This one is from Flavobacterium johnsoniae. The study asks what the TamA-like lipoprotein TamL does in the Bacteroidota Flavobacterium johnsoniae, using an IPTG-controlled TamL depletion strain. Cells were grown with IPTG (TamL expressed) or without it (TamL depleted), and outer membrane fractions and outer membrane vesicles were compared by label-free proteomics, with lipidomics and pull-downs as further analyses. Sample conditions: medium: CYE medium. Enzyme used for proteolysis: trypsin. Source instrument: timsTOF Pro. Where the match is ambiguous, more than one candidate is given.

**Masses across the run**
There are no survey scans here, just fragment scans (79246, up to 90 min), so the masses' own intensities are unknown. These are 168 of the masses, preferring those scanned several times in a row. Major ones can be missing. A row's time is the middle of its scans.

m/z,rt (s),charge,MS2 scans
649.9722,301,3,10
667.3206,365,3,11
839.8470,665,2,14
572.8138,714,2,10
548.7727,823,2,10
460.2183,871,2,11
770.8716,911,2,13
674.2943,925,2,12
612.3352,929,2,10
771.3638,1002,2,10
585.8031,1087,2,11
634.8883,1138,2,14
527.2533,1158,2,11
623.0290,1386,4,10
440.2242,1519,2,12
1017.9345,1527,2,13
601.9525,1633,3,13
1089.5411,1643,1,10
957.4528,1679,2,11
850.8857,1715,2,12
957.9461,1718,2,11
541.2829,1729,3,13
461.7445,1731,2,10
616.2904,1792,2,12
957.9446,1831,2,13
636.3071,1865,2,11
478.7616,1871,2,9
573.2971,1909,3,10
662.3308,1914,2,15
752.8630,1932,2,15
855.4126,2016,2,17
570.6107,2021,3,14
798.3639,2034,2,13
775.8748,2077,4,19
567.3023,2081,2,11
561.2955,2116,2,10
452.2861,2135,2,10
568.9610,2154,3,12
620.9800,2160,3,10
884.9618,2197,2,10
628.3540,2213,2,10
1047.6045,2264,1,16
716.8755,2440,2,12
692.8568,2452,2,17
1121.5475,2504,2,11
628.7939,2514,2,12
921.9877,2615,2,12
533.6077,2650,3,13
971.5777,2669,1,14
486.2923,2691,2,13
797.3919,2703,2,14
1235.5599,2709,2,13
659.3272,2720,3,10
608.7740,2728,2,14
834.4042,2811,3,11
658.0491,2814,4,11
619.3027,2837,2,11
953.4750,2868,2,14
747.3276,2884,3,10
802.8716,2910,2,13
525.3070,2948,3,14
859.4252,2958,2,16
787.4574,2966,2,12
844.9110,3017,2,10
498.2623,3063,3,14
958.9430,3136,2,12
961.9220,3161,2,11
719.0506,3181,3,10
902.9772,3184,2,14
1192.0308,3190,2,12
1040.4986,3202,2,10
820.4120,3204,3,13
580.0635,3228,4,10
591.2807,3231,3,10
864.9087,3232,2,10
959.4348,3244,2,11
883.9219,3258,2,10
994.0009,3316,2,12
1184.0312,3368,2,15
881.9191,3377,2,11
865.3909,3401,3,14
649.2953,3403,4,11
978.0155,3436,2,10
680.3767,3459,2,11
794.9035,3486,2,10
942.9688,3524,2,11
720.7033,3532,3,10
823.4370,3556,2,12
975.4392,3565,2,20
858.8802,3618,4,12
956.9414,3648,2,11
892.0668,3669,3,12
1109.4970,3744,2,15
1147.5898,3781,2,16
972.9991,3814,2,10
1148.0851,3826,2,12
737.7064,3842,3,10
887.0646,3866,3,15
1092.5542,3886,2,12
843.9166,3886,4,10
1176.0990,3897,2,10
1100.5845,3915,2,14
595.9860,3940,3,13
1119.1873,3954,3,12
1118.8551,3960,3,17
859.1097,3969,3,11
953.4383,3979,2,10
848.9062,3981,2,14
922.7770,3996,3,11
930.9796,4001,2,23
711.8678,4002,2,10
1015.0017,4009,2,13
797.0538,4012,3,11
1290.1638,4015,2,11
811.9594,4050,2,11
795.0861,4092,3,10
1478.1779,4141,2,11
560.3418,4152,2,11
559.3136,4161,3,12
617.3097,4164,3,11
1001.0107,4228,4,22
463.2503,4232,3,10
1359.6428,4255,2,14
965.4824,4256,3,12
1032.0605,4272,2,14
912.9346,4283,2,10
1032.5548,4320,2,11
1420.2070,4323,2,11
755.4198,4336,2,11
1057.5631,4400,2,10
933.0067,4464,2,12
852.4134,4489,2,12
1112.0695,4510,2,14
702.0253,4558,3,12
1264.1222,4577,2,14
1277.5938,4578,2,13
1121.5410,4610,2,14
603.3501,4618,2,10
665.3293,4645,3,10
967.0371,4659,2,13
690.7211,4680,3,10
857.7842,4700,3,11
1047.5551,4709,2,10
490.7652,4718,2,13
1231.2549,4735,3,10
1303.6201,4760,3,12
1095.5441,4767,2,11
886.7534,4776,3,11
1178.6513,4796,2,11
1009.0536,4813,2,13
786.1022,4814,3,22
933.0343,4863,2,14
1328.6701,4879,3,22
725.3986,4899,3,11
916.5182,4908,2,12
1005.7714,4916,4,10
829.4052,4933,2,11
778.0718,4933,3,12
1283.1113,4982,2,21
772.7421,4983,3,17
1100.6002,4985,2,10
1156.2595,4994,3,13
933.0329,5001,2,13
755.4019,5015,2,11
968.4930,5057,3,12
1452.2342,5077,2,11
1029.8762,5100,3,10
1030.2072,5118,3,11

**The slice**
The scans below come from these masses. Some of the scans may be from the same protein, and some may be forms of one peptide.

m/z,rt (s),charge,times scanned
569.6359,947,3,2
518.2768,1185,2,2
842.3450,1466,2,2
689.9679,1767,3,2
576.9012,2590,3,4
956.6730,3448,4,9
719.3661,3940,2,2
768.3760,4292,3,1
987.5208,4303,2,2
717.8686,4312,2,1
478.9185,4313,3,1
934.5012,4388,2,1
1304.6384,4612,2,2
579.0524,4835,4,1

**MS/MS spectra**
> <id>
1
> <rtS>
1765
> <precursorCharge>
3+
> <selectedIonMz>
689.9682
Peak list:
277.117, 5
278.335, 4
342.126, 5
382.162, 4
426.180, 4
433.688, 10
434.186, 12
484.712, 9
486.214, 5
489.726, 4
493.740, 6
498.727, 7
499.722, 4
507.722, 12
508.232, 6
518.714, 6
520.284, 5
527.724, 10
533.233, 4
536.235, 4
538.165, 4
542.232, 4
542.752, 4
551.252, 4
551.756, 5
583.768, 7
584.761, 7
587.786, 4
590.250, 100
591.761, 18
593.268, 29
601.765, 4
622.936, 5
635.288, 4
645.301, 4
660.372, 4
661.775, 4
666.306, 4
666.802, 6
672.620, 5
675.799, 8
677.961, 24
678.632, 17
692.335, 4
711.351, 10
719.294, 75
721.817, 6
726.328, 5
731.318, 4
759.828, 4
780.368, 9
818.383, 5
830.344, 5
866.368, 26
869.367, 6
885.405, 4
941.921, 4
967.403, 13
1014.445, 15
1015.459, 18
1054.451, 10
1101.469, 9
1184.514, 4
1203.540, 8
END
Peak identities: 277.117 = int(FE), 433.688 = y7++, 498.727 = b8-H2O++, 507.722 = b8++, 518.714 = y9-H2O++, 527.724 = y9++, 533.233 = y4, 542.232 = b9-H2O++, 551.252 = b9++, 551.756 = b9++ iso1, 590.250 = y5, 593.268 = b10-NH3++, 601.765 = b10++, 666.306 = b11-H2O++, 666.802 = b11-NH3++, 711.351 = b5, 719.294 = y6, 731.318 = b12-NH3++, 759.828 = b13-NH3++, 780.368 = b6-H2O, 866.368 = y7, 885.405 = b7, 967.403 = y8, 1014.445 = b8, 1054.451 = y9, 1101.469 = b9, 1184.514 = b10-H2O
Suggested sequence: IDRYYSSESTFEGDNER
Conf.: 0.99
Runners-up: n/a
From: 4Fe-4S ferredoxin, iron-sulfur binding domain protein (Fjoh_1635, A5FJF2)

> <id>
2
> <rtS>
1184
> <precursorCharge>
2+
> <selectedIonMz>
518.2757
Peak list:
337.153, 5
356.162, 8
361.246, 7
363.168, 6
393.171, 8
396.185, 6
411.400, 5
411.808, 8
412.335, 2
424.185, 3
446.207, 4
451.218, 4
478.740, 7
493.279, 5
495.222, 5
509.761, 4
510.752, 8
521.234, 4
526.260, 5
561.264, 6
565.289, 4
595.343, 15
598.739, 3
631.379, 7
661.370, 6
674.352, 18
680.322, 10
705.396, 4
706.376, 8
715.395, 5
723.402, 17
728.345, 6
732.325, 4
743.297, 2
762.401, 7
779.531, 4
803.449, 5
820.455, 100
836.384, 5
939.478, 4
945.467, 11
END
Peak identities: 361.246 = y3, 363.168 = int(QAY), 424.185 = b4-NH3, 495.222 = b5-NH3, 509.761 = p-NH3++, 561.264 = int(PQAYT), 595.343 = y5, 674.352 = int(PQAYTI), 705.396 = y6-H2O, 706.376 = y6-NH3, 723.402 = y6, 820.455 = y7
Suggested sequence: TNPQAYTIK
Conf.: 0.99
Runners-up: n/a
From: Candidate alpha-glucosidase Glycoside hydrolase family 97 (Fjoh_1400, A5FK37)

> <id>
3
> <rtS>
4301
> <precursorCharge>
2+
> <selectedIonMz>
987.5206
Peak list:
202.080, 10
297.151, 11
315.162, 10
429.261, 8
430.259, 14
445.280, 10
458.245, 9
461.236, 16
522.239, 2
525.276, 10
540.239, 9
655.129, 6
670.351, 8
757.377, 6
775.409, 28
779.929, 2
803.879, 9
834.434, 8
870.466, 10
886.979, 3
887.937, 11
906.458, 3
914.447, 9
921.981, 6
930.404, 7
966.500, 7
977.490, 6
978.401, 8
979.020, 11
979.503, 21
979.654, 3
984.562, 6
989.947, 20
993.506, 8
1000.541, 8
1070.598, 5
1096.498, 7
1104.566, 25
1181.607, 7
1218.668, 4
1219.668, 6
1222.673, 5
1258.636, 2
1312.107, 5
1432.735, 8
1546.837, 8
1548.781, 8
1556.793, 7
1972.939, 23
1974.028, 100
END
Peak identities: 202.080 = b2, 297.151 = b3-H2O, 315.162 = b3, 445.280 = y4, 525.276 = b5-NH3, 670.351 = b6, 757.377 = b7, 775.409 = y7, 870.466 = b8, 886.979 = y16++, 921.981 = y17-NH3++, 979.020 = p-NH3++, 1070.598 = b10, 1104.566 = y10, 1181.607 = b11-H2O, 1432.735 = y13, 1974.028 = p
Suggested sequence: NSIINQSLISEGC(cam)IINAK
Conf.: 0.99
Runners-up: n/a
From: Glucose-1-phosphate adenylyltransferase (SAMN05444388_115111, A0A1M5V2U2)

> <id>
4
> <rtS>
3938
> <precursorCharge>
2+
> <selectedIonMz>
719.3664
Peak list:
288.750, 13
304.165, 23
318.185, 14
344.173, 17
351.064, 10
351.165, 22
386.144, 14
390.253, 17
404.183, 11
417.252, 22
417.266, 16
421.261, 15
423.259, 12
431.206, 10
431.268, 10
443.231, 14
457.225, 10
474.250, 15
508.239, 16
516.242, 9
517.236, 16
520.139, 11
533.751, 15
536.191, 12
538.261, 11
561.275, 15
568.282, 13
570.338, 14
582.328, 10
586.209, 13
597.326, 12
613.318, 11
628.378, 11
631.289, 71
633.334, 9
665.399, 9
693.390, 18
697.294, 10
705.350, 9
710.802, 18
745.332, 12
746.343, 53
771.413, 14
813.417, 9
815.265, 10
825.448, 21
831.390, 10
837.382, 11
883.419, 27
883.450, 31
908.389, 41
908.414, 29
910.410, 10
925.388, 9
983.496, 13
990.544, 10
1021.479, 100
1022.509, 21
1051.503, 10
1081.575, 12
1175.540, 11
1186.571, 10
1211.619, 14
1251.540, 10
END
Peak identities: 304.165 = b3, 417.252 = b4, 631.289 = y5, 665.399 = a6, 693.390 = b6, 745.332 = y6, 908.389 = y7, 1021.479 = y8
Suggested sequence: VGFIIYNPEEEK
Conf.: 0.90
Runners-up: n/a
From: GAF domain-containing protein (SAMN05444388_102503, A0A1M5JFY3)

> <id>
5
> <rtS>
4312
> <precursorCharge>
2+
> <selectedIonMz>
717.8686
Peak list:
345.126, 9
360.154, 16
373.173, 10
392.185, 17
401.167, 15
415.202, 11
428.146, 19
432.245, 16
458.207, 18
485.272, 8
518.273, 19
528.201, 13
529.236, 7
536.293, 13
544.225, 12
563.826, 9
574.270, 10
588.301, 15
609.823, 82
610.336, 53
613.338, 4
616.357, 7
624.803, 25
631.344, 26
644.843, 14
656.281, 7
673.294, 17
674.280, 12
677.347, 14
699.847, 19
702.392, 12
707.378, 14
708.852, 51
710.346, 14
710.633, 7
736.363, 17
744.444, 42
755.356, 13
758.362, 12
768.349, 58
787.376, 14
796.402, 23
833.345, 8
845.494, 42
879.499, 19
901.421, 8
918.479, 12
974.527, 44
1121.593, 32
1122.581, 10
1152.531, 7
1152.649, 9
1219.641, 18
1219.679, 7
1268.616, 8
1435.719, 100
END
Peak identities: 518.273 = y4, 588.301 = int(PFETI), 609.823 = y10++, 613.338 = y5-H2O, 631.344 = y5, 644.843 = y11-NH3++, 673.294 = b6-H2O, 708.852 = p-H2O++, 744.444 = y6, 845.494 = y7, 974.527 = y8, 1121.593 = y9
Suggested sequence: ESPFETIISFHK
Conf.: 0.99
Runners-up: n/a
From: GAF domain-containing protein (SAMN05444388_102503, A0A1M5JFY3)

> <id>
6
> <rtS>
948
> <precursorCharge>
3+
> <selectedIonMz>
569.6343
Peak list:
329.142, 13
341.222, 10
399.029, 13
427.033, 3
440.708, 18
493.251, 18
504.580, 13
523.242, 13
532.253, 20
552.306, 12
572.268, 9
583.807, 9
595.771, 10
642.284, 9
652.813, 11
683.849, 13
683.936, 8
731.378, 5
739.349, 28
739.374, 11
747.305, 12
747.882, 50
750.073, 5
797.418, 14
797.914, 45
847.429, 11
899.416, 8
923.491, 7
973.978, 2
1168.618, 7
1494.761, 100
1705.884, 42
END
Peak identities: 341.222 = b3, 552.306 = y4, 583.807 = y9++, 683.849 = y11++, 739.374 = y12-NH3++, 747.882 = y12++, 797.418 = y13++, 923.491 = y7, 1494.761 = y12
Suggested sequence: LVQAEKDKNEYLEK
Conf.: 0.90
Runners-up: n/a
From: Helix-turn-helix (SAMN05444388_106105, A0A1M5PZW1)

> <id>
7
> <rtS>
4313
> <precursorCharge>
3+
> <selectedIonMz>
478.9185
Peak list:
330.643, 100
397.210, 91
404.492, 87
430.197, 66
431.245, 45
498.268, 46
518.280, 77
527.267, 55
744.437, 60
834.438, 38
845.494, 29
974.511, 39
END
The same neutral mass as scan 5, in a different charge state and at about the same time. Shared peaks include scan 5's y4, y6, y7 and y8.
Peak identities: 431.245 = y3, 518.280 = y4, 744.437 = y6, 845.494 = y7, 974.511 = y8
Suggested sequence: ESPFETIISFHK
Conf.: 0.90
Runners-up: n/a
From: GAF domain-containing protein (SAMN05444388_102503, A0A1M5JFY3)

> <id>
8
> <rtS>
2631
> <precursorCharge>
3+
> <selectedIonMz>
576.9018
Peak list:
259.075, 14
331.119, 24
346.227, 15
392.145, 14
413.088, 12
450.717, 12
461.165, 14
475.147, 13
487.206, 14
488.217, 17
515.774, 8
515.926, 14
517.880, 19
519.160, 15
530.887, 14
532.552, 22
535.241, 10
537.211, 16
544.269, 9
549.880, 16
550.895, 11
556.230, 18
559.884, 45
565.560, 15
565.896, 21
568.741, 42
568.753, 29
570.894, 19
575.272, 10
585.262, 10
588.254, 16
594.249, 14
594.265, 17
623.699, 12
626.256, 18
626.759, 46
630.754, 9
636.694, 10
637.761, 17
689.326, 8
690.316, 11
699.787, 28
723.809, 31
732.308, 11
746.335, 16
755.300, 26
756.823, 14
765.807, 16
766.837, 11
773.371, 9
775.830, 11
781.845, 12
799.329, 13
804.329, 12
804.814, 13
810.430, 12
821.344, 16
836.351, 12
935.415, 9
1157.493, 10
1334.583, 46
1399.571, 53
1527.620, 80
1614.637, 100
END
Peak identities: 331.119 = b3, 392.145 = int(EFD), 461.165 = b4-NH3, 487.206 = y8++, 568.741 = y9++, 570.894 = p-H2O+++, 575.272 = y5, 594.249 = y10-CH4SO++, 626.256 = y10++, 689.326 = y6, 699.787 = y11++, 755.300 = y12-H2O++, 799.329 = y13-NH3++, 836.351 = y7, 1527.620 = y12, 1614.637 = y13
Suggested sequence: NSEFDYHM(ox)NDDLGR
Conf.: 0.99
Runners-up: n/a
From: 4Fe-4S ferredoxin, iron-sulfur binding domain protein (Fjoh_1635, A5FJF2)

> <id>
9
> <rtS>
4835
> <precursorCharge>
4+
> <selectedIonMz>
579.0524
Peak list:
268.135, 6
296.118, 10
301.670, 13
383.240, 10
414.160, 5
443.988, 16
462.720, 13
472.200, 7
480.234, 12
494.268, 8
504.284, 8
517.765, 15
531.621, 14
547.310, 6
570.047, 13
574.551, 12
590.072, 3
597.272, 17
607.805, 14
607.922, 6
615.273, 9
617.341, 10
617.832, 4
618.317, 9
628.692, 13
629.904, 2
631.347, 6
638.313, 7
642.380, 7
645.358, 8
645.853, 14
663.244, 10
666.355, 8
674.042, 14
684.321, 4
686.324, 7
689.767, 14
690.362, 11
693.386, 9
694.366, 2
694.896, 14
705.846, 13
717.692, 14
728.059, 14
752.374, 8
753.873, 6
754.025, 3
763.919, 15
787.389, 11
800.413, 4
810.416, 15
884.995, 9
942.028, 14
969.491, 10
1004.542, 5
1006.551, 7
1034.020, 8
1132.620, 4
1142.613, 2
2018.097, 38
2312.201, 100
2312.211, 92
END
Peak identities: 383.240 = y3, 414.160 = b3-H2O, 462.720 = b7++, 574.551 = p-H2O++++, 617.341 = y10++, 645.853 = y11++, 693.386 = y5, 728.059 = y18+++, 752.374 = b13-H2O++, 763.919 = y13++, 787.389 = b6, 884.995 = y15++, 1004.542 = y8, 1132.620 = y9
Suggested sequence: MYHLLEHVGTKPN(deam)VFYHVK
Conf.: 0.75
Runners-up: n/a
From: 4Fe-4S ferredoxin, iron-sulfur binding domain protein (Fjoh_1635, A5FJF2), if the peptide is right

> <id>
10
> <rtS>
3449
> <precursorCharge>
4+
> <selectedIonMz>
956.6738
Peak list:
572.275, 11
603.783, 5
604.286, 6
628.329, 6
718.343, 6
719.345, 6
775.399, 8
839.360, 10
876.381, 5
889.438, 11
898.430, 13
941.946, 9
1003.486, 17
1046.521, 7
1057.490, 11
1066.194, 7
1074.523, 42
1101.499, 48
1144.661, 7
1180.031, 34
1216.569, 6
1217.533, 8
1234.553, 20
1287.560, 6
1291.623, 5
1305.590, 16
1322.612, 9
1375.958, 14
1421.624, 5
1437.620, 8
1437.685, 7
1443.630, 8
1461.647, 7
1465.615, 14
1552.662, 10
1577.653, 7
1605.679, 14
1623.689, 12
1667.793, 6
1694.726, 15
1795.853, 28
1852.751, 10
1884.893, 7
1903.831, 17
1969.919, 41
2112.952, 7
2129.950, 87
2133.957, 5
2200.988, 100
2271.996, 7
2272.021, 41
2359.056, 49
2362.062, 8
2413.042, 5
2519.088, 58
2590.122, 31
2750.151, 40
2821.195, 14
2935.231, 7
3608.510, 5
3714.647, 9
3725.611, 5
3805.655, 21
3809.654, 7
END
Peak identities: 628.329 = b6, 719.345 = y13++, 775.399 = b7, 839.360 = b16-NH3++, 889.438 = b8, 898.430 = y17++, 941.946 = y18++, 1003.486 = b9, 1046.521 = a10, 1057.490 = b10-NH3, 1074.523 = b10, 1180.031 = y23++, 1216.569 = y11-NH3, 1217.533 = b11-NH3, 1234.553 = b11, 1305.590 = b12, 1437.620 = a13, 1437.685 = y13, 1465.615 = b13, 1552.662 = b14, 1605.679 = b15-H2O, 1623.689 = b15, 1667.793 = y15, 1694.726 = b16, 1795.853 = y17, 1969.919 = y19, 2129.950 = y20, 2200.988 = y21, 2272.021 = y22, 2359.056 = y23, 2519.088 = y24, 2590.122 = y25, 2750.151 = y26, 2821.195 = y27, 2935.231 = y28, 3608.510 = y34-NH3
Suggested sequence: VVGKDEFNNAC(cam)AC(cam)SAAC(cam)SSGAMVFGDVNDKESEVAK
Conf.: 0.90
Runners-up: n/a
From: 4Fe-4S ferredoxin, iron-sulfur binding domain protein (Fjoh_1635, A5FJF2)

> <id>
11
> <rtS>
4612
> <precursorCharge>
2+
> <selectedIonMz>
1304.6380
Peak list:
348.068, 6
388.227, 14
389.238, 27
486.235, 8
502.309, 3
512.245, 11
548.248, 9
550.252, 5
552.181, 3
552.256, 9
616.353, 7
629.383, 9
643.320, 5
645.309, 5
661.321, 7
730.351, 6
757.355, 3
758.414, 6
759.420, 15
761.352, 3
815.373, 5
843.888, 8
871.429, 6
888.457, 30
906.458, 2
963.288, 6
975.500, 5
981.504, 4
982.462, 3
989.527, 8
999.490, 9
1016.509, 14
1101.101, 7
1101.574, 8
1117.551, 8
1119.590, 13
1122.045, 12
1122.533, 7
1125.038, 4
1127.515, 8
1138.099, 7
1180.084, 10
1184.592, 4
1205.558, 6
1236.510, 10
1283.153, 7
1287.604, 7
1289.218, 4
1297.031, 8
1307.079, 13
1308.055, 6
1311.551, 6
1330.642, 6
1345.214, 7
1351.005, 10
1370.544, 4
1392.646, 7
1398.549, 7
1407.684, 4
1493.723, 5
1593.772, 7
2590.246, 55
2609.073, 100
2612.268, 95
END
Peak identities: 388.227 = y4, 548.248 = b5, 629.383 = y6, 643.320 = b6-H2O, 661.321 = b6, 757.355 = b7-H2O, 758.414 = y7, 871.429 = b8-NH3, 888.457 = b8, 999.490 = b9-NH3, 1016.509 = b9, 1117.551 = b10
Suggested sequence: ANTNFLNLQTTWTESEEQIAAAR
Conf.: 0.90
Runners-up: n/a
From: LemA family protein (Fjoh_2124, A5FI19)

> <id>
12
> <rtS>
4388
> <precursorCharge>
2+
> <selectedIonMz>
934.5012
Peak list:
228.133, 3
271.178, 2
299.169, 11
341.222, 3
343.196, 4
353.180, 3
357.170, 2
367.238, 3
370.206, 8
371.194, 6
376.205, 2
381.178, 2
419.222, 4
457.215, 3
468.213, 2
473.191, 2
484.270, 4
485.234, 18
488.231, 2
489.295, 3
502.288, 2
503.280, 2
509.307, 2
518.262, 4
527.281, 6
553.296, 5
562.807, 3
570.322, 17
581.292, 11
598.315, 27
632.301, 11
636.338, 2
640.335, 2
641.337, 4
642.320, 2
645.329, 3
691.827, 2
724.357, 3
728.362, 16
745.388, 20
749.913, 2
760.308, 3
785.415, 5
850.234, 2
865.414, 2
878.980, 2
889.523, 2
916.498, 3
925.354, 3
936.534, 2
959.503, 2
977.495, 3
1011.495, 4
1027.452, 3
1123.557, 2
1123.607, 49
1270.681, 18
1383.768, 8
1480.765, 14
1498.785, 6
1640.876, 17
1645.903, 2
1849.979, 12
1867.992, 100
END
Peak identities: 228.133 = b2, 271.178 = a3, 299.169 = b3, 353.180 = b4-NH3, 370.206 = b4, 371.194 = int(IAAD), 468.213 = b5-NH3, 485.234 = b5, 503.280 = y4, 553.296 = y10-H2O++, 570.322 = a6, 581.292 = b6-NH3, 598.315 = b6, 640.335 = y5, 724.357 = y6-NH3, 728.362 = b7-NH3, 745.388 = b7, 749.913 = y13++, 785.415 = y14++, 1123.607 = y10, 1270.681 = y11, 1383.768 = y12, 1480.765 = y13-H2O, 1498.785 = y13, 1640.876 = y15, 1867.992 = p
Suggested sequence: NIAADLFPTALTHNEIK
Conf.: 0.99
Runners-up: n/a
From: GAF domain-containing protein (SAMN05444388_102503, A0A1M5JFY3)

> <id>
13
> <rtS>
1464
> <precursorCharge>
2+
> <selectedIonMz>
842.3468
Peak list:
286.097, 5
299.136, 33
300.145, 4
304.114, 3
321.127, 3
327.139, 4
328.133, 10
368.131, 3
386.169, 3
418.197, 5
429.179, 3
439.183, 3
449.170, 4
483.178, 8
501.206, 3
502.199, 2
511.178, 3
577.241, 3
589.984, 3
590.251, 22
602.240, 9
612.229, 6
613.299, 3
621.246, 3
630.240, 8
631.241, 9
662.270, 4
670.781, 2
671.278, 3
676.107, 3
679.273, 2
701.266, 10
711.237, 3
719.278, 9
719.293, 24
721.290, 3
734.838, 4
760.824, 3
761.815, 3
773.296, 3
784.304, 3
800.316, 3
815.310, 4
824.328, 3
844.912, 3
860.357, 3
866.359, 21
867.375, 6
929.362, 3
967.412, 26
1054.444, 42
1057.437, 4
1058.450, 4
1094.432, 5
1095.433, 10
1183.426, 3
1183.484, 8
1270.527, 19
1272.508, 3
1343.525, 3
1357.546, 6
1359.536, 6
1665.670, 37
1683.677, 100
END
Against scan 1, this peptide measures about 384.20 Da lighter. Shared peaks include that scan's y5, y6, y7, y8 and y9. Shifted by that mass: scan 1's b5 to 327.139 (b2 here), b7 to 501.206 (b4 here), b8 to 630.240 (b5 here).
Peak identities: 299.136 = a2, 304.114 = int(SSE), 327.139 = b2, 386.169 = a3, 418.197 = y3, 449.170 = int(FEGD), 483.178 = b4-H2O, 501.206 = b4, 590.251 = y5, 612.229 = b5-H2O, 630.240 = b5, 679.273 = y12++, 719.293 = y6, 760.824 = y13++, 800.316 = b7-H2O, 866.359 = y7, 967.412 = y8, 1054.444 = y9, 1094.432 = b9, 1183.484 = y10, 1270.527 = y11, 1357.546 = y12, 1683.677 = p
Suggested sequence: YYSSESTFEGDNER
Conf.: 0.99
Runners-up: n/a
From: 4Fe-4S ferredoxin, iron-sulfur binding domain protein (Fjoh_1635, A5FJF2)

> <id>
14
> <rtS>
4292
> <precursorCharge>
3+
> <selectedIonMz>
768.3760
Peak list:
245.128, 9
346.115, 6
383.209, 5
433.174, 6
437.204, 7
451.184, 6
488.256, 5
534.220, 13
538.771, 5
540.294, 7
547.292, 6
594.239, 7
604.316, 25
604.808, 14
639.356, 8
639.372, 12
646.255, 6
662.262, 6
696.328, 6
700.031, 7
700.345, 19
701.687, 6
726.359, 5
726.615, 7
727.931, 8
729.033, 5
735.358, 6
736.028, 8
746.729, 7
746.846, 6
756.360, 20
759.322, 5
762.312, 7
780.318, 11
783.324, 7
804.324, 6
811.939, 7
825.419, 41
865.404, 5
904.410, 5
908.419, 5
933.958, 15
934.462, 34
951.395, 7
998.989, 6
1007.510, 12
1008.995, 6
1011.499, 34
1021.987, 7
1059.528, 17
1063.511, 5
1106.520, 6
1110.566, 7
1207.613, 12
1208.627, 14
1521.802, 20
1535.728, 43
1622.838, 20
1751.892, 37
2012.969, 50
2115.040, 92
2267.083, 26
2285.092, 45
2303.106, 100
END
Peak identities: 383.209 = int(PVW), 437.204 = b4, 451.184 = int(STFD), 534.220 = b5-H2O, 540.294 = y4, 604.316 = y10++, 639.356 = y5, 811.939 = y13++, 825.419 = y7, 933.958 = y15++, 934.462 = y15++ iso1, 998.989 = y16-NH3++, 1007.510 = y16++, 1011.499 = y8, 1110.566 = y9, 1207.613 = y10, 1208.627 = y10 iso1, 1521.802 = y12, 1535.728 = b13, 1622.838 = y13, 1751.892 = y14, 2115.040 = y17, 2303.106 = p
Suggested sequence: TSTFDETWKPVWGEVDHIR
Conf.: 0.99
Runners-up: n/a
From: Candidate alpha-glucosidase Glycoside hydrolase family 97 (Fjoh_1400, A5FK37)

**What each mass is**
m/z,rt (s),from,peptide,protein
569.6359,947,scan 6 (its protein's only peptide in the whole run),LVQAEKDKNEYLEK,Helix-turn-helix (A0A1M5PZW1) (rests on one peptide)
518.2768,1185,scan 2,TNPQAYTIK,Candidate alpha-glucosidase Glycoside hydrolase family 97 (A5FK37)
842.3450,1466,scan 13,YYSSESTFEGDNER,"4Fe-4S ferredoxin, iron-sulfur binding domain protein (A5FJF2)"
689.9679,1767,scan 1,IDRYYSSESTFEGDNER,"4Fe-4S ferredoxin, iron-sulfur binding domain protein (A5FJF2)"
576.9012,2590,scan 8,NSEFDYHM(ox)NDDLGR,"4Fe-4S ferredoxin, iron-sulfur binding domain protein (A5FJF2)"
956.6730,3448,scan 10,VVGKDEFNNAC(cam)AC(cam)SAAC(cam)SSGAMVFGDVNDKESEVAK,"4Fe-4S ferredoxin, iron-sulfur binding domain protein (A5FJF2)"
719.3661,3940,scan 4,VGFIIYNPEEEK,GAF domain-containing protein (A0A1M5JFY3)
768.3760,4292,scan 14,TSTFDETWKPVWGEVDHIR,Candidate alpha-glucosidase Glycoside hydrolase family 97 (A5FK37)
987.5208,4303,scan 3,NSIINQSLISEGC(cam)IINAK,Glucose-1-phosphate adenylyltransferase (A0A1M5V2U2)
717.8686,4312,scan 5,ESPFETIISFHK,GAF domain-containing protein (A0A1M5JFY3)
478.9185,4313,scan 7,ESPFETIISFHK,GAF domain-containing protein (A0A1M5JFY3)
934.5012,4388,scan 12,NIAADLFPTALTHNEIK,GAF domain-containing protein (A0A1M5JFY3)
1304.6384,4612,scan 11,ANTNFLNLQTTWTESEEQIAAAR,LemA family protein (A5FI19)
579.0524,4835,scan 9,MYHLLEHVGTKPN(deam)VFYHVK (uncertain),"4Fe-4S ferredoxin, iron-sulfur binding domain protein (A5FJF2), if the peptide is right"

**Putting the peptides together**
- Scans 1, 8, 10 and 13: 4 peptides of 4Fe-4S ferredoxin, iron-sulfur binding domain protein (Fjoh_1635, A5FJF2). These scans cover residues 798-814, 904-917 and 955-990 of its 1019 residues. Scan 9 may belong here too.
- Scans 2 and 14: 2 peptides of Candidate alpha-glucosidase Glycoside hydrolase family 97 (Fjoh_1400, A5FK37). These scans cover residues 81-99 and 668-676 of its 704 residues.
- Scans 4, 5, 7 and 12: 3 peptides of GAF domain-containing protein (SAMN05444388_102503, A0A1M5JFY3). These scans cover residues 8-19, 71-87 and 266-277 of its 789 residues.